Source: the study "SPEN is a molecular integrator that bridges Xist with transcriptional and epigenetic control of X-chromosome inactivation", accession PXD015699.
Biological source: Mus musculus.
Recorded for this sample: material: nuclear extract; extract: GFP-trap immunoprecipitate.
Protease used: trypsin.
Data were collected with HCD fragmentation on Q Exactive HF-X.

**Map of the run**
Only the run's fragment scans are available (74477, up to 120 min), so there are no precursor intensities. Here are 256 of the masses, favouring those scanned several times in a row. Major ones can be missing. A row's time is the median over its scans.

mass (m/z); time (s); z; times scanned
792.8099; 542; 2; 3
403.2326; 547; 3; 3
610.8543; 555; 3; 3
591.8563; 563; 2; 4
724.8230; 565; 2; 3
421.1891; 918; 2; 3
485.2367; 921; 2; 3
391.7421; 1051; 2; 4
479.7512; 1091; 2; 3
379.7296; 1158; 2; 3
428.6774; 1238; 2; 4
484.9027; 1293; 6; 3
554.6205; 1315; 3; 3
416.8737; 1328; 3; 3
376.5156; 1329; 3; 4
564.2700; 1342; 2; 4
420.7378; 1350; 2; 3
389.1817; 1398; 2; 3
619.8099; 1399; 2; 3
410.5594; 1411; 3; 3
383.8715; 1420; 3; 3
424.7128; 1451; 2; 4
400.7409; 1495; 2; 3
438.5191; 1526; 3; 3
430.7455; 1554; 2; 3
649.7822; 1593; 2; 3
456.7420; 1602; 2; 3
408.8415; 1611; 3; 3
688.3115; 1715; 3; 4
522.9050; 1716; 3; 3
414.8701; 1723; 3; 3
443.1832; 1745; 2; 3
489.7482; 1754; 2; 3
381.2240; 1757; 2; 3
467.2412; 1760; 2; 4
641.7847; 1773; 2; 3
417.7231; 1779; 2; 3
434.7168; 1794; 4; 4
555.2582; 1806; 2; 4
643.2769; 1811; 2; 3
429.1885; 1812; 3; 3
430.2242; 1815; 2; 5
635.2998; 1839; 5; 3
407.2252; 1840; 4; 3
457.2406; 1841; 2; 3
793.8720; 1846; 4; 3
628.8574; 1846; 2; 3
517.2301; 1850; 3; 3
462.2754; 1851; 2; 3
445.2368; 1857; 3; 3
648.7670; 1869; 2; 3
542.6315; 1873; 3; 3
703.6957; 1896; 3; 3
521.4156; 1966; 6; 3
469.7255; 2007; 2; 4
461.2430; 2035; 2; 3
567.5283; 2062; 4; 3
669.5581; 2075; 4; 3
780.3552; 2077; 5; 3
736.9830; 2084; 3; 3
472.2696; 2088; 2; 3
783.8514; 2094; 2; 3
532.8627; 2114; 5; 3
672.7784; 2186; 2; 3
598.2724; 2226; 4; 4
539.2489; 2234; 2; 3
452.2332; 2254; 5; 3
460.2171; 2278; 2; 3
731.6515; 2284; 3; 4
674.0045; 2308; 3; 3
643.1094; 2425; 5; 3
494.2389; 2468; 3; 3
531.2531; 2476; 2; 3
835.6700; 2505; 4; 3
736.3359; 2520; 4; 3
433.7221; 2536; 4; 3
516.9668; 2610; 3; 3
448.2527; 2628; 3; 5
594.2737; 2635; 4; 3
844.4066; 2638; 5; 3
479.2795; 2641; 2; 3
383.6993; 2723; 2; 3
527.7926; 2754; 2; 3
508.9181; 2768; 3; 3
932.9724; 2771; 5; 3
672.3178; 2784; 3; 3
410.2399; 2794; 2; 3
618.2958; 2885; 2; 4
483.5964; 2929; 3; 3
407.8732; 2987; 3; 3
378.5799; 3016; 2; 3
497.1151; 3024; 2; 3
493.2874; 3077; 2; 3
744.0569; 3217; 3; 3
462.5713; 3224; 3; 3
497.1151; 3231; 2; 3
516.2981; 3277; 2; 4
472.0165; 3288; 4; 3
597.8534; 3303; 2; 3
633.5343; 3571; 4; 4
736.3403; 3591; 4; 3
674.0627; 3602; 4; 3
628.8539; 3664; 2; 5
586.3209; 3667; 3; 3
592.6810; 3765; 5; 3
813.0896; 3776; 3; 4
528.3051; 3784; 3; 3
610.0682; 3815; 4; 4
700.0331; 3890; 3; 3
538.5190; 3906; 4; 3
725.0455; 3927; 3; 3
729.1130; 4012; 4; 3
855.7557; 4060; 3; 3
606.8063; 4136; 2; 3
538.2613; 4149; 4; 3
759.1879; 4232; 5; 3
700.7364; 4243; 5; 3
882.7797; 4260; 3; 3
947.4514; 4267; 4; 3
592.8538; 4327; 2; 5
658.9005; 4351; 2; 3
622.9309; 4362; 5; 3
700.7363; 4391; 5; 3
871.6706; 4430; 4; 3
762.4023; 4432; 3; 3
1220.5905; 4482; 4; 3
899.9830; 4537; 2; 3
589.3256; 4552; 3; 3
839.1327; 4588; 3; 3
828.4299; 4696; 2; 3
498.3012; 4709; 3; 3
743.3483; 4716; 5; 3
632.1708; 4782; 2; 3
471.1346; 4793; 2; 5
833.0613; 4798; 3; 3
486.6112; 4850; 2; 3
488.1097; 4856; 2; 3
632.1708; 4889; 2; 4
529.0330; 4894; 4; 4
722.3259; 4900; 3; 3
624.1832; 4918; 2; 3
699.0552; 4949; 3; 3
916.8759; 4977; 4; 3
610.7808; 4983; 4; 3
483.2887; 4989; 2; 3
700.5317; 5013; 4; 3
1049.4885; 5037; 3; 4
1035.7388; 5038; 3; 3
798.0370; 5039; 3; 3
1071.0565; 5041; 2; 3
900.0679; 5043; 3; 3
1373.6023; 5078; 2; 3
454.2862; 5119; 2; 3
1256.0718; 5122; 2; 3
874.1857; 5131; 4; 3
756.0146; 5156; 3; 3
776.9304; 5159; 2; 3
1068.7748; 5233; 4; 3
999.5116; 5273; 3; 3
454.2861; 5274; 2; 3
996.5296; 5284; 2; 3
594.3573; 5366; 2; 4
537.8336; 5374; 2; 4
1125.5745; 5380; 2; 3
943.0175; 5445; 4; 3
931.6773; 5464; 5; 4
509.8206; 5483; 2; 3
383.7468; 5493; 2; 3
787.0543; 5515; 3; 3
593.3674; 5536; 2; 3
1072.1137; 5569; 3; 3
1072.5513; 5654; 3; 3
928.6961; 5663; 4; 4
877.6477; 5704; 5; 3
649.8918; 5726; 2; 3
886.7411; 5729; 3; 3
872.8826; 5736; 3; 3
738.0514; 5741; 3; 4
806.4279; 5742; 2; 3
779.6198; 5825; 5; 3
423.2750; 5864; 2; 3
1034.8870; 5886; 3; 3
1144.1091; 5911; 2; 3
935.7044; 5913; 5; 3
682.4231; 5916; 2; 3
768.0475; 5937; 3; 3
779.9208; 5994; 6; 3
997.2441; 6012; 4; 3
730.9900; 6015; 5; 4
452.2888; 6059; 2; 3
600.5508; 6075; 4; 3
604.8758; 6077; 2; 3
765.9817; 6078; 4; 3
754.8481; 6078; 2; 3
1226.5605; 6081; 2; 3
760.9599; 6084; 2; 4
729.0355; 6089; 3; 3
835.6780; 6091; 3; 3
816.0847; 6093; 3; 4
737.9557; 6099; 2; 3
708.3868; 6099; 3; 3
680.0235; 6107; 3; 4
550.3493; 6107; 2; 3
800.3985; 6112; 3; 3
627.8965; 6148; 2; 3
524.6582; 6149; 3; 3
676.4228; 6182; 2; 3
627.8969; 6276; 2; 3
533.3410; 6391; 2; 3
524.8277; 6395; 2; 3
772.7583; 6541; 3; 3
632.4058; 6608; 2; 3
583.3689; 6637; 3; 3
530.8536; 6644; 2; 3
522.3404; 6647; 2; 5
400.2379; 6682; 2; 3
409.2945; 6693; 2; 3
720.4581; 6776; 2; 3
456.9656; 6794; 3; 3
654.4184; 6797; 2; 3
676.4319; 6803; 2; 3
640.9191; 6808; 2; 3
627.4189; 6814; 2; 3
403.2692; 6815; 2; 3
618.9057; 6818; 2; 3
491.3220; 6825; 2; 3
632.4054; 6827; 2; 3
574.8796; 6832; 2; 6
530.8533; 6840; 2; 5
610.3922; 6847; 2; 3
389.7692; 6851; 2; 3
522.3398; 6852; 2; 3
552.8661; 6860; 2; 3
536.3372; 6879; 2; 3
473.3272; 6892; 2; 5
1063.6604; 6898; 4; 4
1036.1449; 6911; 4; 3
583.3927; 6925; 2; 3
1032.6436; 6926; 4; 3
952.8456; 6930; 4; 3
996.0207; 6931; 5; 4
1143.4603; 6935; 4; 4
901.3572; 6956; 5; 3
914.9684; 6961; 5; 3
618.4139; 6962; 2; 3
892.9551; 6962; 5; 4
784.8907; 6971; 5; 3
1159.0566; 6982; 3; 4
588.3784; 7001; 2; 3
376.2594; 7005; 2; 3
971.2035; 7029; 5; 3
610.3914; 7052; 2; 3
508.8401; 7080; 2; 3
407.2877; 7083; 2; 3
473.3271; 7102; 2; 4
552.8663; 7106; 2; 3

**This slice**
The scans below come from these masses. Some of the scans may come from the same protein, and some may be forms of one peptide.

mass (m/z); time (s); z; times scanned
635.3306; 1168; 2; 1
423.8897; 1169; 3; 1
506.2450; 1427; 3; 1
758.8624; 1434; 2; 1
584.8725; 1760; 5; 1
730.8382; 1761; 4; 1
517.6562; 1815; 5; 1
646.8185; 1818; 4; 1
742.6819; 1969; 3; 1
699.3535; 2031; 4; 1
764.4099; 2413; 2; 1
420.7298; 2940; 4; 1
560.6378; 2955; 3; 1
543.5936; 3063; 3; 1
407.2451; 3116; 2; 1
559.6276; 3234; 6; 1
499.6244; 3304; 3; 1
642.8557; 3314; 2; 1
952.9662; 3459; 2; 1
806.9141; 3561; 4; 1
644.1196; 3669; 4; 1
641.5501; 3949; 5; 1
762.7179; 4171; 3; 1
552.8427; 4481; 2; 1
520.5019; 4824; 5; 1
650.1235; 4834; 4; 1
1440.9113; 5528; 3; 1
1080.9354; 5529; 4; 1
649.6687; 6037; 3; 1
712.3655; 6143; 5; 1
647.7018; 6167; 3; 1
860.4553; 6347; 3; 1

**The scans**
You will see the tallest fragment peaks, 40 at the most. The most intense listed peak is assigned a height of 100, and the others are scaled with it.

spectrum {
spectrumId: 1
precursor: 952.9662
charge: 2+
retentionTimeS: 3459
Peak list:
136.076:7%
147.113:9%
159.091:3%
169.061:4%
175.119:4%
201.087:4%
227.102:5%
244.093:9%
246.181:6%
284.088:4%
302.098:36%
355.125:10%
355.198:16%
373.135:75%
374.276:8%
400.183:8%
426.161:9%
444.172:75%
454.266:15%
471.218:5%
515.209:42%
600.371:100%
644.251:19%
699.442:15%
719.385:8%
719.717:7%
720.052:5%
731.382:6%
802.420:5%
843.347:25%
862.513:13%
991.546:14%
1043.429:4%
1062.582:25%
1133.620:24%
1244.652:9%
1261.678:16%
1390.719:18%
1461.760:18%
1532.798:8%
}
Identified fragments: 147.11 (y(1)), 246.18 (y(2)), 374.28 (y(3)), 600.37 (y(5)), 699.44 (y(6)), 991.55 (y(8)), 1062.58 (y(9)), 1133.62 (y(10)), 1261.68 (y(11)), 1390.72 (y(12)), 1461.76 (y(13)), 731.38 (y(13)++), 1532.80 (y(14)), 802.42 (y(15)++), 302.10 (b(3)), 373.14 (b(4)), 444.17 (b(5)), 515.21 (b(6)), 644.25 (b(7)), 843.35 (b(9)), 1043.43 (b(11)), 1244.65 (y(11)-NH3), 169.06 (b(2)-H2O), 284.09 (b(3)-H2O), 355.13 (b(4)-H2O), 426.16 (b(5)-H2O), 201.09 (internal AE), 227.10 (internal PE), 244.09 (internal GDA), 355.20 (internal PEK), 400.18 (internal AAEQ), 454.27 (internal VPEK), 136.08 (imm. Y)
Interpretation: (+42.01)-SGDAAAEQAAEYVPEKVK - near certain
Source protein: Cleavage stimulation factor subunit 3 (Cstf3, Q99LI7)

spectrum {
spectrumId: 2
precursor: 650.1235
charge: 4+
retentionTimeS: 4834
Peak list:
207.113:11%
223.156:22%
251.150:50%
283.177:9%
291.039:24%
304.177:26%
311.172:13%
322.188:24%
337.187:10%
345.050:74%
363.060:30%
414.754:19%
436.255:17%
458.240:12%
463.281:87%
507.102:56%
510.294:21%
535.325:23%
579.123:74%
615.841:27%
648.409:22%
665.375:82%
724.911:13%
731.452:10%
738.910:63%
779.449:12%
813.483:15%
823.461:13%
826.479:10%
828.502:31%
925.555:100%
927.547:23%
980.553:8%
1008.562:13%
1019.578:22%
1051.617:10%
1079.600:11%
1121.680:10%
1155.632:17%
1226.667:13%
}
Identified fragments: 731.45 (y(7)), 828.50 (y(8)), 414.75 (y(8)++), 925.56 (y(9)), 463.28 (y(9)++), 1121.68 (y(11)), 251.15 (b(2)), 322.19 (b(3)), 823.46 (b(8)), 1019.58 (b(10)), 510.29 (b(10)++), 615.84 (b(13)++), 665.38 (b(14)++), 738.91 (b(15)++), 304.18 (b(3)-H2O), 223.16 (a(2)), 311.17 (internal VPGG), 337.19 (internal PPAA), 436.26 (internal PPAAV), 458.24 (internal PGGVF), 535.33 (internal PPAAVV)
Interpretation: HLAPPGLHPVPGGVFPVPPAAVVLMK - very likely
Source protein: Cleavage stimulation factor subunit 3 (Cstf3, Q99LI7)

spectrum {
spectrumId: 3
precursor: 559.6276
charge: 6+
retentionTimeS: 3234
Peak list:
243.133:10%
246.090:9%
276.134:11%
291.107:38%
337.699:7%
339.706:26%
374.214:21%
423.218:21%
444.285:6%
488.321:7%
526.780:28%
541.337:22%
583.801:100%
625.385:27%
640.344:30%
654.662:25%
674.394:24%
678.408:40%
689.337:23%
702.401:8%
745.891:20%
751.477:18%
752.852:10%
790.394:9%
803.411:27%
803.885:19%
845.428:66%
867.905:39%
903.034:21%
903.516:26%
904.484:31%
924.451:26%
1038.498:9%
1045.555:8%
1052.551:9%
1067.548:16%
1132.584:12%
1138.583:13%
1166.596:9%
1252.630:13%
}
Identified fragments: 374.21 (y(3)), 674.39 (y(6)), 337.70 (y(6)++), 904.48 (y(8)), 1067.55 (y(9)), 1138.58 (y(10)), 1252.63 (y(11)), 867.91 (y(15)++), 924.45 (y(16)++), 488.32 (b(4)), 625.39 (b(5)), 1052.55 (b(9)), 526.78 (b(9)++), 1166.60 (b(10)), 583.80 (b(10)++), 640.34 (b(11)++), 243.13 (internal IE)
Interpretation: KFVIHPESNNLIIIETDHNAYTEATKAQR - near certain
Source protein: Splicing factor 3B subunit 3 (Sf3b3, Q921M3)

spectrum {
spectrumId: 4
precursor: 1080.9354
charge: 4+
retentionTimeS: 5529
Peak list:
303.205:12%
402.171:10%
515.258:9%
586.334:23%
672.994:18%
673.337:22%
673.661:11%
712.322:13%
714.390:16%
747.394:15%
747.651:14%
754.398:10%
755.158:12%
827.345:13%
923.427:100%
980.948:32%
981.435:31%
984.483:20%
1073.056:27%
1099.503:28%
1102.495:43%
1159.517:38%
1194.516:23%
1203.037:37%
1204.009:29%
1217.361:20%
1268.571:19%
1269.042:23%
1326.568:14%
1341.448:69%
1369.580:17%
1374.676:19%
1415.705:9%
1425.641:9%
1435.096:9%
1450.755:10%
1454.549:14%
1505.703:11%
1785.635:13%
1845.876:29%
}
Identified fragments: 303.21 (y(3)), 1099.50 (y(9)), 1374.68 (y(11)), 1505.70 (y(12)), 1845.88 (y(15)), 923.43 (y(15)++), 980.95 (y(16)++), 1102.50 (y(18)++), 1159.52 (y(19)++), 1203.04 (y(20)++), 1268.57 (y(21)++), 1369.58 (y(23)++), 1341.45 (b(12)), 1454.55 (b(13)), 1785.64 (b(16)), 1194.52 (y(20)-NH3++)
Interpretation: WEGGDSNSDDYDLESDMSNGWDPNEMFKFNEENYGVK - very likely
Source protein: Ataxin-2-like protein (Atxn2l, Q7TQH0)

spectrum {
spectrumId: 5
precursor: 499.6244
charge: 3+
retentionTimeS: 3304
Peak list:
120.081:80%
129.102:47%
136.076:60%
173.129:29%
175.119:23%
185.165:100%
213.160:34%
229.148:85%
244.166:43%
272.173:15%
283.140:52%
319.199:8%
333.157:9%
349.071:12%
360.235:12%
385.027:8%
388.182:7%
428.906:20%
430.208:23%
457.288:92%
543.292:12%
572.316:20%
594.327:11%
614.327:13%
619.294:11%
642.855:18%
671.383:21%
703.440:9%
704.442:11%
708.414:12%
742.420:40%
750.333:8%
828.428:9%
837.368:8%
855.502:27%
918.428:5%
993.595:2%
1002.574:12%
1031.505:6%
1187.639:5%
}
Identified fragments: 175.12 (y(1)), 360.24 (y(3)), 457.29 (y(4)), 229.15 (y(4)++), 572.32 (y(5)), 671.38 (y(6)), 742.42 (y(7)), 855.50 (y(8)), 1002.57 (y(9)), 594.33 (y(11)++), 642.86 (y(12)++), 428.91 (y(12)+++), 213.16 (b(2)), 185.17 (a(2)), 283.14 (internal PGQ), 333.16 (internal GQF), 430.21 (internal PGQF), 543.29 (internal PGQFL), 614.33 (internal PGQFLA), 120.08 (imm. F)
Interpretation: IVPGQFLAVDPKGR - near certain
Source protein: Splicing factor 3B subunit 3 (Sf3b3, Q921M3)

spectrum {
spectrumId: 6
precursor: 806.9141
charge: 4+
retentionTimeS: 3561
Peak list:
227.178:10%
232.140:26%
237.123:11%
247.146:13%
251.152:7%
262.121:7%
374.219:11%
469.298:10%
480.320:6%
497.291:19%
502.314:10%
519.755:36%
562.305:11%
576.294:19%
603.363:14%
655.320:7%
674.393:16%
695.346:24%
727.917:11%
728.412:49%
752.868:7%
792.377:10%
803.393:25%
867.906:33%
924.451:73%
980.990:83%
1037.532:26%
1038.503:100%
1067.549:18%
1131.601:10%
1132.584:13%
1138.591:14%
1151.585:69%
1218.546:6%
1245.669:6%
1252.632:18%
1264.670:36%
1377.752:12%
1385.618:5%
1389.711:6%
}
Against scan 3, this peptide measures about 128.09 Da lighter. Recurring here: scan 3's y(3), y(6), y(9), y(10), y(11) and y(15)++. Moved by the same mass, divided by the ion's charge: that scan's b(5) to 497.29 (b(4) here), b(9) to 924.45 (b(8) here), b(10) to 1038.50 (b(9) here), b(10)++ to 519.76 (b(9)++ here), b(11)++ to 576.29 (b(10)++ here).
Identified fragments: 374.22 (y(3)), 502.31 (y(4)), 603.36 (y(5)), 674.39 (y(6)), 1067.55 (y(9)), 1138.59 (y(10)), 1252.63 (y(11)), 1389.71 (y(12)), 695.35 (y(12)++), 752.87 (y(13)++), 803.39 (y(14)++), 867.91 (y(15)++), 980.99 (y(17)++), 1037.53 (y(18)++), 247.15 (b(2)), 497.29 (b(4)), 924.45 (b(8)), 1038.50 (b(9)), 519.76 (b(9)++), 1151.59 (b(10)), 576.29 (b(10)++), 1264.67 (b(11)), 1377.75 (b(12)), 227.18 (internal LI), 251.15 (internal IH)
Interpretation: FVIHPESNNLIIIETDHNAYTEATKAQR - near certain
Source protein: Splicing factor 3B subunit 3 (Sf3b3, Q921M3)

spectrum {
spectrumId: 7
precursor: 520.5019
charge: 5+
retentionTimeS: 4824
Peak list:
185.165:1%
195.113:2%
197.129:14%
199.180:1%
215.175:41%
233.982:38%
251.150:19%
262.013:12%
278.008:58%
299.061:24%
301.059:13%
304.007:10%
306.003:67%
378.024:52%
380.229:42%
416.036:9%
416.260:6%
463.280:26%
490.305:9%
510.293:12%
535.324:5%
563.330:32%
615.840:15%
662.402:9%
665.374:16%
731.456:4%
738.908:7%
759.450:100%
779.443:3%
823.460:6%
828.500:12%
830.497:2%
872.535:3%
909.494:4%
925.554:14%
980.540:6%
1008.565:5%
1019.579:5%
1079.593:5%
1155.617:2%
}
Identified fragments: 490.31 (y(4)), 828.50 (y(8)), 925.55 (y(9)), 463.28 (y(9)++), 251.15 (b(2)), 823.46 (b(8)), 1019.58 (b(10)), 510.29 (b(10)++), 615.84 (b(13)++), 665.37 (b(14)++), 738.91 (b(15)++), 535.32 (internal PPAAVV)
Interpretation: HLAPPGLHPVPGGVFPVPPAAVVLMK isolated at M+1 - very likely
Source protein: Cleavage stimulation factor subunit 3 (Cstf3, Q99LI7)

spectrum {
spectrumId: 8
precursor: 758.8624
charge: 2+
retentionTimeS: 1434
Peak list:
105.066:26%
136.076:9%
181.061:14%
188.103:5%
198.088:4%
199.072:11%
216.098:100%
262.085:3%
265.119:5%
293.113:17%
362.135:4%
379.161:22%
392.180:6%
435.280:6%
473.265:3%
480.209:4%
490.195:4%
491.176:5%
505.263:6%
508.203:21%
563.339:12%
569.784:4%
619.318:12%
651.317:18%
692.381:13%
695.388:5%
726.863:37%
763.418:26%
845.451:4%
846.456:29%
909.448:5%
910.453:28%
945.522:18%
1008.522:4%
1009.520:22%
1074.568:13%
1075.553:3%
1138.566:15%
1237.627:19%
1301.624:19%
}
Identified fragments: 435.28 (y(3)), 563.34 (y(4)), 692.38 (y(5)), 763.42 (y(6)), 910.45 (y(7)), 1009.52 (y(8)), 505.26 (y(8)++), 1138.57 (y(9)), 569.78 (y(9)++), 1301.62 (y(10)), 651.32 (y(10)++), 216.10 (b(2)), 379.16 (b(3)), 508.20 (b(4)), 846.46 (y(7)-CH4SO), 945.52 (y(8)-CH4SO), 473.27 (y(8)-CH4SO++), 1074.57 (y(9)-CH4SO), 1237.63 (y(10)-CH4SO), 619.32 (y(10)-CH4SO++), 198.09 (b(2)-H2O), 199.07 (b(2)-NH3), 362.14 (b(3)-NH3), 490.20 (b(4)-H2O), 491.18 (b(4)-NH3), 188.10 (a(2)), 480.21 (a(4)), 726.86 (prec-CH4SO++), 265.12 (internal YE-CO), 293.11 (internal YE), 392.18 (internal YEV), 136.08 (imm. Y)
Interpretation: SQYEVM(+15.99)AEQNR(+10.01)K(+8.01) - near certain

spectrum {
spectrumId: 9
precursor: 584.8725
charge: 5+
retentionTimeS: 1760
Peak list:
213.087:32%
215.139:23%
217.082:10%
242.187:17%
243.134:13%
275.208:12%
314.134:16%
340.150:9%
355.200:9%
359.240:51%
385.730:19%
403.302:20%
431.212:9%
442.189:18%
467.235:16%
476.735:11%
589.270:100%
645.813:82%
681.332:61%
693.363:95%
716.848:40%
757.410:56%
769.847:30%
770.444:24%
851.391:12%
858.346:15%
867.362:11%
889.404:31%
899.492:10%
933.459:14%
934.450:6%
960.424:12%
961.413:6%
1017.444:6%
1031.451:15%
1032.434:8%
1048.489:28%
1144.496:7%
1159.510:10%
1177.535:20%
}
Identified fragments: 275.21 (y(2)), 403.30 (y(3)), 933.46 (y(8)), 467.24 (y(8)++), 1048.49 (y(9)), 1177.54 (y(10)), 589.27 (y(10)++), 645.81 (y(11)++), 681.33 (y(12)++), 716.85 (y(13)++), 851.39 (y(16)-H2O++), 213.09 (internal PD), 215.14 (internal LE-CO), 217.08 (internal DT), 243.13 (internal LE), 314.13 (internal TPD), 442.19 (internal PDTGA)
Interpretation: GTPDTGAASEEKGDTAAALEDDNEGDKKK - very likely
Source protein: Eukaryotic translation initiation factor 5B (Eif5b, Q05D44)

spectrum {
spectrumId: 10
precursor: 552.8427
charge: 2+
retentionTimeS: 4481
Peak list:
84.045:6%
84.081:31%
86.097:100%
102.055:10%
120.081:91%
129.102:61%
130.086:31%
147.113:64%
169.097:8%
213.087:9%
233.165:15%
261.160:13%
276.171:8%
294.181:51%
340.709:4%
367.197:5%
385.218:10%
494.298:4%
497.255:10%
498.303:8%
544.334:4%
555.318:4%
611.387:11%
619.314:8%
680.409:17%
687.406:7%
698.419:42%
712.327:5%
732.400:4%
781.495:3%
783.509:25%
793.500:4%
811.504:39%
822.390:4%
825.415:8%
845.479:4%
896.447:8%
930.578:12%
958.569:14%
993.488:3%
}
Identified fragments: 147.11 (y(1)), 294.18 (y(2)), 494.30 (y(4)), 385.22 (b(3)), 498.30 (b(4)), 611.39 (b(5)), 698.42 (b(6)), 811.50 (b(7)), 958.57 (b(8)), 129.10 (y(1)-H2O), 130.09 (y(1)-NH3), 276.17 (y(2)-H2O), 680.41 (b(6)-H2O), 340.71 (b(6)-H2O++), 793.50 (b(7)-H2O), 783.51 (a(7)), 930.58 (a(8)), 544.33 (prec-NH3++), 233.17 (internal IF-CO), 261.16 (internal IF), 84.08 (imm. K-NH3), 86.10 (imm. L/I), 120.08 (imm. F)
Interpretation: RLDILSIFK - near certain
Source protein: Zinc finger protein 516 (Znf516, Q7TSH3)

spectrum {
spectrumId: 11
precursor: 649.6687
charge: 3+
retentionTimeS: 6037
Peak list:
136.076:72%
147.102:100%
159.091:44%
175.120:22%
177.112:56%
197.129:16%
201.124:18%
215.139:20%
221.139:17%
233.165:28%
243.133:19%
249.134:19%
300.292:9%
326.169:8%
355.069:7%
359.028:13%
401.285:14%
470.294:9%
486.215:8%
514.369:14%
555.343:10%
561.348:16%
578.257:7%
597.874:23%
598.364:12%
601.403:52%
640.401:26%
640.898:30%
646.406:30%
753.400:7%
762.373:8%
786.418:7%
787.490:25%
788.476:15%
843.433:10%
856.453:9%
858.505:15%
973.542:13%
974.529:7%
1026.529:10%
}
Identified fragments: 175.12 (y(1)), 401.29 (y(3)), 514.37 (y(4)), 601.40 (y(5)), 787.49 (y(6)), 858.51 (y(7)), 973.54 (y(8)), 243.13 (b(2)), 486.22 (b(4)), 215.14 (a(2)), 136.08 (imm. Y), 159.09 (imm. W)
Interpretation: LEENPYDLDAWSILIR - near certain
Source protein: Cleavage stimulation factor subunit 3 (Cstf3, Q99LI7)

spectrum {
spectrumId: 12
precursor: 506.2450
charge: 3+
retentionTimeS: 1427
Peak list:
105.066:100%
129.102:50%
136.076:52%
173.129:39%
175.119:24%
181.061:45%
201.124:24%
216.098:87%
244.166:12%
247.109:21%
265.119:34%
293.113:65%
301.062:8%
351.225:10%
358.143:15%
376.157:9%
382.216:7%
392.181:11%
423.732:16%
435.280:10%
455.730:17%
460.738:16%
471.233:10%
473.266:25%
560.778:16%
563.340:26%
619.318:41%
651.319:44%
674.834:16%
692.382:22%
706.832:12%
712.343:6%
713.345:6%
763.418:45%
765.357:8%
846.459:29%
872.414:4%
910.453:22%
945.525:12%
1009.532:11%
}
The same neutral mass as scan 8, in a different charge state and at about the same time. Shared peaks include that scan's b(2), y(3), y(4), y(5), y(6), y(7), y(8) and y(10)++.
Identified fragments: 435.28 (y(3)), 563.34 (y(4)), 692.38 (y(5)), 763.42 (y(6)), 382.22 (y(6)++), 910.45 (y(7)), 455.73 (y(7)++), 1009.53 (y(8)), 651.32 (y(10)++), 216.10 (b(2)), 846.46 (y(7)-CH4SO), 423.73 (y(7)-CH4SO++), 945.53 (y(8)-CH4SO), 560.78 (y(9)-H2O++), 619.32 (y(10)-CH4SO++), 706.83 (y(11)-NH3++), 358.14 (internal EVM(+15.99)-H2O), 376.16 (internal EVM(+15.99)), 392.18 (internal YEV), 136.08 (imm. Y)
Interpretation: SQYEVM(+15.99)AEQNR(+10.01)K(+8.01) - near certain

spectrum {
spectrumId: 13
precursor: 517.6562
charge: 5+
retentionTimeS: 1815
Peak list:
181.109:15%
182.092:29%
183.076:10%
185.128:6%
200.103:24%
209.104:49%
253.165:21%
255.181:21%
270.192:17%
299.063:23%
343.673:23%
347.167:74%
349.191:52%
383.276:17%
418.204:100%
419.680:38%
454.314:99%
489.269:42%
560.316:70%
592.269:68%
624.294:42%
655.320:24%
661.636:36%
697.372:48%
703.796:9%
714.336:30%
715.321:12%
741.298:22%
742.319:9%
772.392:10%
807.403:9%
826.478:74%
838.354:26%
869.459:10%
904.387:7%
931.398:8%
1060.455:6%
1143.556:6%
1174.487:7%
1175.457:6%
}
Identified fragments: 560.32 (y(5)), 697.37 (y(6)), 349.19 (y(6)++), 624.29 (y(16)+++), 270.19 (b(2)), 383.28 (b(3)), 454.31 (b(4)), 253.17 (b(2)-NH3)
Interpretation: LRIAMENDDGRTEEEKHSAVQR - very likely
Source protein: Ataxin-2-like protein (Atxn2l, Q7TQH0)

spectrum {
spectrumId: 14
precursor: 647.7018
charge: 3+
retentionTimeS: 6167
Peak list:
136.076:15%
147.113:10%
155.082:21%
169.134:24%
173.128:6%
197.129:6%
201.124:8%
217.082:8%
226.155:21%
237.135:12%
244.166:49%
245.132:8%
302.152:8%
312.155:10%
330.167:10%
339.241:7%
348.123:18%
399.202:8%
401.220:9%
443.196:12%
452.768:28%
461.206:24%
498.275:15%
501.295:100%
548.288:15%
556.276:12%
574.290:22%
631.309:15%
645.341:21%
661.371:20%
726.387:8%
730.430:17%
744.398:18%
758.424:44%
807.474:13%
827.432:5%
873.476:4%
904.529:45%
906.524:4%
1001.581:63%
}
Identified fragments: 147.11 (y(1)), 244.17 (y(2)), 807.47 (y(7)), 904.53 (y(8)), 452.77 (y(8)++), 1001.58 (y(9)), 501.30 (y(9)++), 201.12 (b(2)), 330.17 (b(3)), 461.21 (b(4)), 574.29 (b(5)), 744.40 (b(7)), 226.16 (y(2)-H2O), 339.24 (y(3)-H2O), 312.16 (b(3)-H2O), 443.20 (b(4)-H2O), 556.28 (b(5)-H2O), 726.39 (b(7)-H2O), 173.13 (a(2)), 155.08 (internal GP), 169.13 (internal PV-CO), 197.13 (internal PV), 217.08 (internal SE), 245.13 (internal ML), 302.15 (internal PGF), 348.12 (internal SEM), 399.20 (internal PPGF), 401.22 (internal PGFV), 498.28 (internal PPGFV), 548.29 (internal PGFVF), 645.34 (internal PPGFVF), 661.37 (internal PGFVFL)
Interpretation: ISEMLLGPVPPGFVFLPK - near certain
Source protein: tRNA-dihydrouridine(47) synthase [NAD(P)(+)]-like (Dus3l, Q91XI1)

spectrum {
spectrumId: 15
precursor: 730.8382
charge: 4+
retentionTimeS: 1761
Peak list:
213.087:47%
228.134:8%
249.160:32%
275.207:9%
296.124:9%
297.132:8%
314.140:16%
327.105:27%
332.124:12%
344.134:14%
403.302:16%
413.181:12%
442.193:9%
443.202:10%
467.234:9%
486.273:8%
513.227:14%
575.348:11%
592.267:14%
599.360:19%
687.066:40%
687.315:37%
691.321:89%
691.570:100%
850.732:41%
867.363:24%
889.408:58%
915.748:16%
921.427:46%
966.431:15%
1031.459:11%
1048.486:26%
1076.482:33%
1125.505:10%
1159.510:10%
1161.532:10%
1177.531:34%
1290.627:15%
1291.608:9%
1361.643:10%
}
Same neutral mass as scan 9, in a different charge state and at about the same time. Shared peaks include that scan's y(2), y(3), y(8)++, y(9) and y(10).
Identified fragments: 275.21 (y(2)), 403.30 (y(3)), 575.35 (y(5)), 467.23 (y(8)++), 1048.49 (y(9)), 1177.53 (y(10)), 1290.63 (y(11)), 1361.64 (y(12)), 1125.51 (y(21)++), 850.73 (y(25)+++), 921.43 (y(27)+++), 691.32 (y(27)++++), 1031.46 (y(9)-NH3), 1159.51 (y(10)-H2O), 592.27 (b(13)-H2O++), 228.13 (a(3)), 442.19 (internal PDTGA), 513.23 (internal PDTGAA), 691.57 (y(27)++++ isotope)
Interpretation: GTPDTGAASEEKGDTAAALEDDNEGDKKK - very likely
Source protein: Eukaryotic translation initiation factor 5B (Eif5b, Q05D44)

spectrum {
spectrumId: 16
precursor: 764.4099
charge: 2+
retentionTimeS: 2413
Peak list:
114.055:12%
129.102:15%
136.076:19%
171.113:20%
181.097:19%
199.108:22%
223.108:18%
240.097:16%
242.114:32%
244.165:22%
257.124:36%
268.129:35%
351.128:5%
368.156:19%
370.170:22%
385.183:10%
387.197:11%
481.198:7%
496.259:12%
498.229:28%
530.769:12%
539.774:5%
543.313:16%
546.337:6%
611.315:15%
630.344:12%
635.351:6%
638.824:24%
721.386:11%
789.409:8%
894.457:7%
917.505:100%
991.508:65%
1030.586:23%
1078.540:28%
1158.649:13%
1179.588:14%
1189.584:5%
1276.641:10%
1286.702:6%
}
Identified fragments: 721.39 (y(6)), 917.51 (y(8)), 1030.59 (y(9)), 1158.65 (y(10)), 1286.70 (y(11)), 114.06 (b(1)), 242.11 (b(2)), 370.17 (b(3)), 498.23 (b(4)), 611.32 (b(5)), 894.46 (b(8)), 129.10 (y(1)-H2O), 635.35 (y(11)-NH3++), 481.20 (b(4)-NH3), 385.18 (internal QQQ), 387.20 (internal ETR)
Interpretation: (+42.01)-AQQQLPVSTETRK - near certain
Source protein: Dedicator of cytokinesis 9 (Dock9, E9QMR2)
Probable co-eluting peptide: YSPTSPTYSPTTPK, charge 2, m/z 763.87; its peaks: 244.17 (y(2)), 543.31 (y(5)), 630.34 (y(6)), 991.51 (y(9)), 1078.54 (y(10)), 1179.59 (y(11)), 1276.64 (y(12))

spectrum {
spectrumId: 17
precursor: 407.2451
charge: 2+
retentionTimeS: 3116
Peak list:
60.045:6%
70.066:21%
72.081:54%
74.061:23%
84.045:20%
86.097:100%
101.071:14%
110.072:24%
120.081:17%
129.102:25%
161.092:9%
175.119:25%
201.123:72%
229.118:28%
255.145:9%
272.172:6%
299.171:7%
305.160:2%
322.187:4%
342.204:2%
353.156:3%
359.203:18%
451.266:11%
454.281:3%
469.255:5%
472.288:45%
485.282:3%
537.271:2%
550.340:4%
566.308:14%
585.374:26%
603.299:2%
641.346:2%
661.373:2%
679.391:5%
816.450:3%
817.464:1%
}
Identified fragments: 175.12 (y(1)), 272.17 (y(2)), 359.20 (y(3)), 472.29 (y(4)), 585.37 (y(5)), 229.12 (b(2)), 342.20 (b(3)), 255.15 (y(2)-NH3), 454.28 (y(4)-H2O), 201.12 (a(2)), 60.05 (imm. S), 70.07 (imm. P), 86.10 (imm. L/I)
Interpretation: DLILSPR - near certain
Source protein: Splicing factor 3B subunit 3 (Sf3b3, Q921M3)
Probable co-eluting peptide: TSGVLSQHHLPFFR, charge 4, m/z 407.22; its peaks: 322.19 (y(2)), 469.26 (y(3)), 566.31 (y(4)), 679.39 (y(5)), 816.45 (y(6))

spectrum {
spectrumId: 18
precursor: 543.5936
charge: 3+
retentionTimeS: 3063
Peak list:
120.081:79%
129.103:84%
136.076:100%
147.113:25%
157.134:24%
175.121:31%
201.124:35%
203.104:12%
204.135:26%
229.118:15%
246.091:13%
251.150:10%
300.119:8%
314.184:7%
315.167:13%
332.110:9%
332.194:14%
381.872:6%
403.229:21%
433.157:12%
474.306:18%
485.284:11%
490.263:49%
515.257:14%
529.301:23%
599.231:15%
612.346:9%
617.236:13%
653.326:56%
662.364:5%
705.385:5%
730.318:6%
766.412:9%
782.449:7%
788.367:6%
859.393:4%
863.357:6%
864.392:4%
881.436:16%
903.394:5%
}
Identified fragments: 147.11 (y(1)), 204.14 (y(2)), 332.19 (y(3)), 403.23 (y(4)), 490.26 (y(5)), 653.33 (y(6)), 766.41 (y(7)), 881.44 (y(8)), 203.10 (b(2)), 433.16 (b(4)), 863.36 (b(8)), 129.10 (y(1)-H2O), 314.18 (y(3)-H2O), 315.17 (y(3)-NH3), 300.12 (b(3)-H2O), 617.24 (b(6)-H2O), 201.12 (internal ID-CO), 229.12 (internal ID), 332.11 (internal TDD), 136.08 (imm. Y)
Interpretation: TTDDTTIDIYSAQGK - near certain
Source protein: tRNA (guanine(27)-N(2))-dimethyltransferase (Trmt1l, A2RSY6)

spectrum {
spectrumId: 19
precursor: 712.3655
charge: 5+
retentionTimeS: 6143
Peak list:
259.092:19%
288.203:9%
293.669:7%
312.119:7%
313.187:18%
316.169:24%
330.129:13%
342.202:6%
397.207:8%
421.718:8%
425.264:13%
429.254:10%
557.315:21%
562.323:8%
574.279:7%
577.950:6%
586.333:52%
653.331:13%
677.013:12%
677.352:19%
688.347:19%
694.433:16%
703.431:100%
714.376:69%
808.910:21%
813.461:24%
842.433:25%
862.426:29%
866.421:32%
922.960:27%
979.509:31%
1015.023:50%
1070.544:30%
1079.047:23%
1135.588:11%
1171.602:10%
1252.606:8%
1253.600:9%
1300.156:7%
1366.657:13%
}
Identified fragments: 288.20 (y(2)), 425.26 (y(3)), 562.32 (y(4)), 862.43 (y(7)), 1252.61 (y(10)), 1366.66 (y(11)), 808.91 (y(13)++), 866.42 (y(14)++), 577.95 (y(14)+++), 922.96 (y(15)++), 979.51 (y(16)++), 653.33 (y(16)+++), 1015.02 (y(17)++), 677.01 (y(17)+++), 1079.05 (y(18)++), 1135.59 (y(19)++), 1300.16 (y(22)++), 316.17 (b(3)), 429.25 (b(4)), 557.32 (b(5)), 688.35 (b(6)), 842.43 (b(8)-H2O), 1070.54 (b(10)-H2O), 259.09 (internal EE), 312.12 (internal EEA-H2O), 313.19 (internal AIQ), 330.13 (internal EEA), 342.20 (internal LID), 677.35 (y(17)+++ isotope), 1253.60 (y(10) isotope)
Interpretation: MALLQMATVEEAIQALIDLHNYNLGENHHLR - near certain
Source protein: Polypyrimidine tract-binding protein 2 (Ptbp2, Q91Z31)

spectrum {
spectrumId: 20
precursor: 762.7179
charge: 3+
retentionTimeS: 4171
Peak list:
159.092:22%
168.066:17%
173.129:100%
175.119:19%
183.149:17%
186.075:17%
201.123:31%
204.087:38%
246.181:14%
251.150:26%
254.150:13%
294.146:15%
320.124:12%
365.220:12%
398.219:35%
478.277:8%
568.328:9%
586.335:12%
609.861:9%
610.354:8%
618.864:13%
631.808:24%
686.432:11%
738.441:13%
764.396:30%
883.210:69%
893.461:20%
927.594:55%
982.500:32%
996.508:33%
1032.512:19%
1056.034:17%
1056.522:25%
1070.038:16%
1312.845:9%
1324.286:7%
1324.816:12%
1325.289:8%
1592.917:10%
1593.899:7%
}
Identified fragments: no assignments
Interpretation: unidentified

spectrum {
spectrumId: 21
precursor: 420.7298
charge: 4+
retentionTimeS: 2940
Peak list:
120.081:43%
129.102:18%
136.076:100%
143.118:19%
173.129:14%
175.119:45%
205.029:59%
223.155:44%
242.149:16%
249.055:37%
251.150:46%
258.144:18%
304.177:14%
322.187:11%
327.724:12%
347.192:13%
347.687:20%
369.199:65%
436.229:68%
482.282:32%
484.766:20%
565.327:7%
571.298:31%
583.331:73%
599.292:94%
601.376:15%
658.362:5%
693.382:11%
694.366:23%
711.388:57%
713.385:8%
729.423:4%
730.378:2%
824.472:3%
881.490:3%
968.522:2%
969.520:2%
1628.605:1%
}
Identified fragments: 175.12 (y(1)), 369.20 (y(3)), 482.28 (y(4)), 583.33 (y(5)), 711.39 (y(6)), 824.47 (y(7)), 881.49 (y(8)), 968.52 (y(9)), 484.77 (y(9)++), 251.15 (b(2)), 322.19 (b(3)), 436.23 (b(4)), 599.29 (b(5)), 969.52 (b(9)), 693.38 (y(6)-H2O), 347.19 (y(6)-H2O++), 304.18 (b(3)-H2O), 694.37 (b(6)-H2O), 347.69 (b(6)-H2O++), 223.16 (a(2)), 571.30 (a(5)), 242.15 (internal IQ), 258.14 (internal ISG), 136.08 (imm. Y)
Interpretation: HIANYISGIQTIGHR - near certain
Source protein: Splicing factor 3B subunit 3 (Sf3b3, Q921M3)

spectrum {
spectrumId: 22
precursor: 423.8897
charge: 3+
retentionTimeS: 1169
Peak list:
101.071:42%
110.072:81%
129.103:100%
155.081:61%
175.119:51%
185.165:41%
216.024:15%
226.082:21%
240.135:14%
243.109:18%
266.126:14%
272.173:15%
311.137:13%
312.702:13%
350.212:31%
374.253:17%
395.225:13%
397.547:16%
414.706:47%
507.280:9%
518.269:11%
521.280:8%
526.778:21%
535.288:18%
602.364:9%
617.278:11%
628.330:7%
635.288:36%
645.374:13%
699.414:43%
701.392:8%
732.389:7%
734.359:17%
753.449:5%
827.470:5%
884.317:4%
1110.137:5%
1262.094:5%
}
Identified fragments: 175.12 (y(1)), 374.25 (y(3)), 602.36 (y(5)), 699.41 (y(6)), 350.21 (y(6)++), 827.47 (y(7)), 535.29 (y(9)++), 526.78 (y(9)-NH3++), 311.14 (b(3)-H2O), 101.07 (imm. Q)
Interpretation: EAQNQPIDKAR - near certain
Source protein: Cleavage stimulation factor subunit 3 (Cstf3, Q99LI7)

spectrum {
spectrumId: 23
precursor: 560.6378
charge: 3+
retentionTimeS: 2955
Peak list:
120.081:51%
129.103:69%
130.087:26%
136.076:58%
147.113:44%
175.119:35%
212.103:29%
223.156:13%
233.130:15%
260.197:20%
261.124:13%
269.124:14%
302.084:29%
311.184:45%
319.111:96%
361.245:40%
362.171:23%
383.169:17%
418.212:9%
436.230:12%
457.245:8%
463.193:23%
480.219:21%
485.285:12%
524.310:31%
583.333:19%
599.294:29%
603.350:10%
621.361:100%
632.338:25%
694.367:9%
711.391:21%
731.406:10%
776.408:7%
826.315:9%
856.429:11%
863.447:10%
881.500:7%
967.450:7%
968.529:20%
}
Same neutral mass as scan 21, at another charge and at about the same time. The peaks in common include scan 21's b(4), b(5), y(1), y(5), y(6), y(8) and y(9).
Identified fragments: 175.12 (y(1)), 583.33 (y(5)), 711.39 (y(6)), 881.50 (y(8)), 968.53 (y(9)), 436.23 (b(4)), 599.29 (b(5)), 856.43 (b(8)), 233.13 (y(4)-NH3++), 694.37 (b(6)-H2O), 223.16 (a(2)), 136.08 (imm. Y)
Interpretation: HIANYISGIQTIGHR - near certain
Source protein: Splicing factor 3B subunit 3 (Sf3b3, Q921M3)

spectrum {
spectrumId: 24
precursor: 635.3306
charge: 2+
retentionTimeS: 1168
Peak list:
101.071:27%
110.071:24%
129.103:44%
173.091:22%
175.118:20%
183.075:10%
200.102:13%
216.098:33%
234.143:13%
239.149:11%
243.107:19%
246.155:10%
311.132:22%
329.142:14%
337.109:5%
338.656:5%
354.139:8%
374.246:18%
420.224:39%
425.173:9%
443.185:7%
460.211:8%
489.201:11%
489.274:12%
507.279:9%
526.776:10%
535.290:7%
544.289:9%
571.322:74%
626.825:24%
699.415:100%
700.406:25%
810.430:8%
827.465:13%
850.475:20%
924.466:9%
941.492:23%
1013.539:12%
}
Same neutral mass as scan 22, at another charge and at about the same time. The peaks in common include that scan's y(1), y(3), y(6), y(7) and y(9)++.
Identified fragments: 175.12 (y(1)), 246.16 (y(2)), 374.25 (y(3)), 489.27 (y(4)), 699.42 (y(6)), 827.47 (y(7)), 535.29 (y(9)++), 329.14 (b(3)), 443.19 (b(4)), 810.43 (y(7)-NH3), 526.78 (y(9)-NH3++), 183.08 (b(2)-H2O), 311.13 (b(3)-H2O), 425.17 (b(4)-H2O), 173.09 (a(2)), 101.07 (imm. Q)
Interpretation: EAQNQPIDKAR - near certain
Source protein: Cleavage stimulation factor subunit 3 (Cstf3, Q99LI7)

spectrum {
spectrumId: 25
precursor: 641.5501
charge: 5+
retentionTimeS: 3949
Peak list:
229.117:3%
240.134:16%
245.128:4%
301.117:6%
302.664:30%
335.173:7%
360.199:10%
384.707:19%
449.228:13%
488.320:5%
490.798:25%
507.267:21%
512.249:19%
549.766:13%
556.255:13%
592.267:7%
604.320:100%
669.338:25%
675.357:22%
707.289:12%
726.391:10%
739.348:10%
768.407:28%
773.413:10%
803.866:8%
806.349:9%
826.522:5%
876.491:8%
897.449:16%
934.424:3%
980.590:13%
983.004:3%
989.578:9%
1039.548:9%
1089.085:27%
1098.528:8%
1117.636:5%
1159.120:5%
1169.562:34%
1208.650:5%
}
Identified fragments: 360.20 (y(3)), 507.27 (y(4)), 604.32 (y(5)), 302.66 (y(5)++), 675.36 (y(6)), 1039.55 (b(18)++), 1089.09 (b(19)++), 726.39 (b(19)+++), 1208.65 (b(22)++), 240.13 (internal PAA)
Interpretation: LVNNGEKLEFLHKTPVEEVPAAIAPFQGR - very likely
Source protein: Splicing factor 3B subunit 3 (Sf3b3, Q921M3)
Probable co-eluting peptide: SSYIRVLGIQVDTDGSGR, charge 3, m/z 641.67; its peaks: 592.27 (y(6)), 876.49 (b(8)), 934.42 (y(9)), 989.58 (b(9)), 1117.64 (b(10))

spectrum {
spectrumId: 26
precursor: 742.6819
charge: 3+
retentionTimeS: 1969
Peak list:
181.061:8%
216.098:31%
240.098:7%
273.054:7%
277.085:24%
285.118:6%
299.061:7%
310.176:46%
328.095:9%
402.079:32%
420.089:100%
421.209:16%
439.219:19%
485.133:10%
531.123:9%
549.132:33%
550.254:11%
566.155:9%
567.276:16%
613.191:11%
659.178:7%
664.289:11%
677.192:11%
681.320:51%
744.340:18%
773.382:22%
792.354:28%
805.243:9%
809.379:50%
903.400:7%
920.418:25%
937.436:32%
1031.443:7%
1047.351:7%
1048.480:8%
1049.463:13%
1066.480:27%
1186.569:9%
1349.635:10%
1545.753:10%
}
Identified fragments: 1186.57 (y(10)), 1349.64 (y(11)), 1545.75 (y(13)), 773.38 (y(13)++), 216.10 (b(2))
Interpretation: SQNTSYPVYSENTDDKHLK - toss-up
Source protein: Adenomatous polyposis coli protein (Apc, Q61315), if the peptide is right

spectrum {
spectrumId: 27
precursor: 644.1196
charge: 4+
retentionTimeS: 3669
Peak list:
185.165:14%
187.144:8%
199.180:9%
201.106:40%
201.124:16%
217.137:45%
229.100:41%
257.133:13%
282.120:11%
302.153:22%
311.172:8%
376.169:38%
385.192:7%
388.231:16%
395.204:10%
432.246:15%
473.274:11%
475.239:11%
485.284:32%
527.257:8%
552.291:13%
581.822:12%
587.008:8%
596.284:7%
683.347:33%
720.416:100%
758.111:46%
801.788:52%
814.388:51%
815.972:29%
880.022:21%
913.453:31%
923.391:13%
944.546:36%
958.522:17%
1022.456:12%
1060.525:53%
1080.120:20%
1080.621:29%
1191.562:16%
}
Identified fragments: 388.23 (y(4)), 581.82 (y(10)++), 815.97 (y(14)++), 880.02 (y(15)++), 944.55 (y(16)++), 1080.12 (y(19)++), 720.42 (y(19)+++), 758.11 (y(20)+++), 801.79 (y(21)+++), 302.15 (b(3)), 1080.62 (y(19)++ isotope)
Interpretation: AVMISAIEKQKLVYILNRDAAAR - very likely
Source protein: Splicing factor 3B subunit 3 (Sf3b3, Q921M3)

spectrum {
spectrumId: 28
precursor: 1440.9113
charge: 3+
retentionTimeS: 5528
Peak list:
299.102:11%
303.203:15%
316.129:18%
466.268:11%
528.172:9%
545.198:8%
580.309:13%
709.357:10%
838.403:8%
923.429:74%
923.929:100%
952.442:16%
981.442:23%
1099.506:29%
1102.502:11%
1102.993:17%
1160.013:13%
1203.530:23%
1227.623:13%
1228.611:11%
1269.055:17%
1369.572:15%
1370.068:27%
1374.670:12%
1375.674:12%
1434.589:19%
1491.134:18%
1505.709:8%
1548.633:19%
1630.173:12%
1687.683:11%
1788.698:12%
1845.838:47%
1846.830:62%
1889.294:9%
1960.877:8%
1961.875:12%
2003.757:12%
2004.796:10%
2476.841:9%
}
Same neutral mass as scan 4, in a different charge state and at about the same time. Shared peaks include that scan's y(3), y(9), y(11), y(12), y(15), y(15)++, y(18)++ and y(23)++.
Identified fragments: 303.20 (y(3)), 466.27 (y(4)), 580.31 (y(5)), 709.36 (y(6)), 838.40 (y(7)), 952.44 (y(8)), 1099.51 (y(9)), 1374.67 (y(11)), 1505.71 (y(12)), 1845.84 (y(15)), 923.43 (y(15)++), 1960.88 (y(16)), 1102.50 (y(18)++), 1369.57 (y(23)++), 316.13 (b(2)), 545.20 (b(5)), 923.93 (y(15)++ isotope), 1370.07 (y(23)++ isotope), 1375.67 (y(11) isotope), 1846.83 (y(15) isotope), 1961.88 (y(16) isotope)
Interpretation: WEGGDSNSDDYDLESDMSNGWDPNEMFKFNEENYGVK - very likely
Source protein: Ataxin-2-like protein (Atxn2l, Q7TQH0)

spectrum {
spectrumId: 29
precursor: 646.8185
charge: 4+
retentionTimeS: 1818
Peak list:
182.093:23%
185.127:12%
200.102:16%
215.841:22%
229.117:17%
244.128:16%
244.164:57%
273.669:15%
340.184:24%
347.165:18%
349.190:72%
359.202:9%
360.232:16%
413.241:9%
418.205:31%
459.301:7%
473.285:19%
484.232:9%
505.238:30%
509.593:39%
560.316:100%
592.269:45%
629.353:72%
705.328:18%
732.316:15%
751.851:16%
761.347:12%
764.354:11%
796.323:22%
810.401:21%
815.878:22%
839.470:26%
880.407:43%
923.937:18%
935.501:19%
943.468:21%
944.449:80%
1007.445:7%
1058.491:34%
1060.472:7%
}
Identified fragments: 473.29 (y(4)), 560.32 (y(5)), 349.19 (y(6)++), 413.24 (y(7)++), 509.59 (y(13)+++), 943.47 (b(8)), 1058.49 (b(9)), 815.88 (b(14)++), 880.41 (b(15)++), 944.45 (b(16)++), 340.18 (y(6)-H2O++), 185.13 (internal IA)
Interpretation: LRIAMENDDGRTEEEKHSAVQR - very likely
Source protein: Ataxin-2-like protein (Atxn2l, Q7TQH0)

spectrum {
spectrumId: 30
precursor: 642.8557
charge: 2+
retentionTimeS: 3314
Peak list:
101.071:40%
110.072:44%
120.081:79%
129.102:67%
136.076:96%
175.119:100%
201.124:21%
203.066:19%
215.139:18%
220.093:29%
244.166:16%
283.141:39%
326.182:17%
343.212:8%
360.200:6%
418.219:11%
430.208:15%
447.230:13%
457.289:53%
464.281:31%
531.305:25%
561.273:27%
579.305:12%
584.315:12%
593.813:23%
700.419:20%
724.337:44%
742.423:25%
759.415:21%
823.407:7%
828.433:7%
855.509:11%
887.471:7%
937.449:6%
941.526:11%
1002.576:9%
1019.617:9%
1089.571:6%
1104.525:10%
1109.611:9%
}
Against scan 5, this peptide measures about 212.15 Da lighter. Recurring here: scan 5's y(1), y(4), y(7), y(8) and y(9).
Identified fragments: 175.12 (y(1)), 457.29 (y(4)), 742.42 (y(7)), 855.51 (y(8)), 1002.58 (y(9)), 283.14 (b(3)), 430.21 (b(4)), 828.43 (b(8)), 343.21 (y(3)-NH3), 101.07 (imm. Q), 120.08 (imm. F)
Interpretation: PGQFLAVDPKGR - likely
Source protein: Splicing factor 3B subunit 3 (Sf3b3, Q921M3), if the peptide is right

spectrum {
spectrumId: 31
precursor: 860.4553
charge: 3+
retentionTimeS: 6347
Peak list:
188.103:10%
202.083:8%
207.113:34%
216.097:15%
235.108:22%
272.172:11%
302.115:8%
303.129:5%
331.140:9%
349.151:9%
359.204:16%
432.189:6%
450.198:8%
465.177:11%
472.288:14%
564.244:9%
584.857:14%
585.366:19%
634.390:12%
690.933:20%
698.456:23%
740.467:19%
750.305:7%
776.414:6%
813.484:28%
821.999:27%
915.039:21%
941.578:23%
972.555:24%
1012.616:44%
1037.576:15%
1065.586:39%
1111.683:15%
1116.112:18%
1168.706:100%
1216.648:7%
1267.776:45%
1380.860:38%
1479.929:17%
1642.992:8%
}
Against scan 17, the neutral mass is about 1765.87 Da heavier. Shared peaks include that scan's y(2), y(3) and y(4).
Identified fragments: 272.17 (y(2)), 359.20 (y(3)), 472.29 (y(4)), 698.46 (y(6)), 813.48 (y(7)), 941.58 (y(8)), 1012.62 (y(9)), 1111.68 (y(10)), 1168.71 (y(11)), 584.86 (y(11)++), 1267.78 (y(12)), 634.39 (y(12)++), 1380.86 (y(13)), 690.93 (y(13)++), 1479.93 (y(14)), 740.47 (y(14)++), 1642.99 (y(15)), 822.00 (y(15)++), 915.04 (y(16)++), 972.56 (y(17)++), 1065.59 (y(19)++), 1116.11 (y(20)++), 1216.65 (y(22)++), 235.11 (b(2)), 349.15 (b(3)), 450.20 (b(4)), 331.14 (b(3)-H2O), 432.19 (b(4)-H2O), 207.11 (a(2)), 188.10 (internal NT-CO), 202.08 (internal SN), 216.10 (internal NT), 302.12 (internal DW), 303.13 (internal SNT), 465.18 (internal DWY), 564.24 (internal DWYV)
Interpretation: FSNTGEDWYVLVGVAKDLILSPR - near certain
Source protein: Splicing factor 3B subunit 3 (Sf3b3, Q921M3)

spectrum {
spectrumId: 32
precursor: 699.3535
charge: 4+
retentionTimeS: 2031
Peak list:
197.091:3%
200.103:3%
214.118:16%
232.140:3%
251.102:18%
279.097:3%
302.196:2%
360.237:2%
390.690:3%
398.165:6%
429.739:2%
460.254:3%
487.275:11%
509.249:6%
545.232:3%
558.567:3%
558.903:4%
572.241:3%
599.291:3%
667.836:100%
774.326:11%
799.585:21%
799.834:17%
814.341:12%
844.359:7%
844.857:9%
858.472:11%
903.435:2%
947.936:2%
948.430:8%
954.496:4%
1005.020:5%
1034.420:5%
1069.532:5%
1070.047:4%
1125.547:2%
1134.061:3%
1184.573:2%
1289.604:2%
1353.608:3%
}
Identified fragments: 858.47 (y(8)), 429.74 (y(8)++), 954.50 (y(17)++), 1005.02 (y(18)++), 1069.53 (y(19)++), 1134.06 (y(20)++), 1184.57 (y(21)++), 214.12 (b(2)), 1125.55 (y(20)-NH3++), 197.09 (b(2)-NH3)
Interpretation: VNVNTEETFSDNKDSKKPSLQTNAK - very likely
Source protein: Adenomatous polyposis coli protein (Apc, Q61315)

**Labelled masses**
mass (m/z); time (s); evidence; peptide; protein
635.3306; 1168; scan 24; EAQNQPIDKAR; Cstf3
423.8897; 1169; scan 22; EAQNQPIDKAR; Cstf3
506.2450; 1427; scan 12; SQYEVM(+15.99)AEQNR(+10.01)K(+8.01); -
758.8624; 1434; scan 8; SQYEVM(+15.99)AEQNR(+10.01)K(+8.01); -
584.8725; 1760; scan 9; GTPDTGAASEEKGDTAAALEDDNEGDKKK; Eif5b
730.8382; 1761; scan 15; GTPDTGAASEEKGDTAAALEDDNEGDKKK; Eif5b
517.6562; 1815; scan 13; LRIAMENDDGRTEEEKHSAVQR; Atxn2l
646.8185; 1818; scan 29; LRIAMENDDGRTEEEKHSAVQR; Atxn2l
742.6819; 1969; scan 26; SQNTSYPVYSENTDDKHLK (uncertain); Apc, if the peptide is right
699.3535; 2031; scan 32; VNVNTEETFSDNKDSKKPSLQTNAK; Apc
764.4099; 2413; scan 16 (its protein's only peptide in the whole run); (+42.01)-AQQQLPVSTETRK; Dock9 (rests on one peptide)
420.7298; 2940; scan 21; HIANYISGIQTIGHR; Sf3b3
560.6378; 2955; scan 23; HIANYISGIQTIGHR; Sf3b3
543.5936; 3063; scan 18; TTDDTTIDIYSAQGK; Trmt1l
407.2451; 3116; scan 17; DLILSPR; Sf3b3
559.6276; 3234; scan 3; KFVIHPESNNLIIIETDHNAYTEATKAQR; Sf3b3
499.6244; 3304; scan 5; IVPGQFLAVDPKGR; Sf3b3
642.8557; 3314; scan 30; PGQFLAVDPKGR (uncertain); Sf3b3, if the peptide is right
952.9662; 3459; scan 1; (+42.01)-SGDAAAEQAAEYVPEKVK; Cstf3
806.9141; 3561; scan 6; FVIHPESNNLIIIETDHNAYTEATKAQR; Sf3b3
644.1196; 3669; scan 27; AVMISAIEKQKLVYILNRDAAAR; Sf3b3
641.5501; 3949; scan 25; LVNNGEKLEFLHKTPVEEVPAAIAPFQGR; Sf3b3
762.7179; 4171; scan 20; unlabelled; -
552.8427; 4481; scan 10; RLDILSIFK; Znf516
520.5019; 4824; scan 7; HLAPPGLHPVPGGVFPVPPAAVVLMK isolated at M+1; Cstf3
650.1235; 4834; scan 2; HLAPPGLHPVPGGVFPVPPAAVVLMK; Cstf3
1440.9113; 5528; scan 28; WEGGDSNSDDYDLESDMSNGWDPNEMFKFNEENYGVK; Atxn2l
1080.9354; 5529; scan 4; WEGGDSNSDDYDLESDMSNGWDPNEMFKFNEENYGVK; Atxn2l
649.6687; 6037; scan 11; LEENPYDLDAWSILIR; Cstf3
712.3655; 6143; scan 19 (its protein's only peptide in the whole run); MALLQMATVEEAIQALIDLHNYNLGENHHLR; Ptbp2 (rests on one peptide)
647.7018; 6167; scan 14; ISEMLLGPVPPGFVFLPK; Dus3l
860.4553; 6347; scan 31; FSNTGEDWYVLVGVAKDLILSPR; Sf3b3

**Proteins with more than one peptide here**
- Scans 1, 2, 7, 11, 22 and 24: 4 peptides of Cleavage stimulation factor subunit 3 (Cstf3, Q99LI7). These scans cover residues 2-19, 25-51 and 596-621 of its 717 residues.
- Scans 3, 5, 6, 17, 21, 23, 25, 27 and 31: 8 peptides of Splicing factor 3B subunit 3 (Sf3b3, Q921M3). These scans cover residues 115-151, 787-815, 896-918, 930-958 and 985-999 of its 1217 residues. Scan 30 may belong here too.
- Scans 4, 13, 28 and 29: 2 peptides of Ataxin-2-like protein (Atxn2l, Q7TQH0). These scans cover residues 229-265 and 309-330 of its 1049 residues.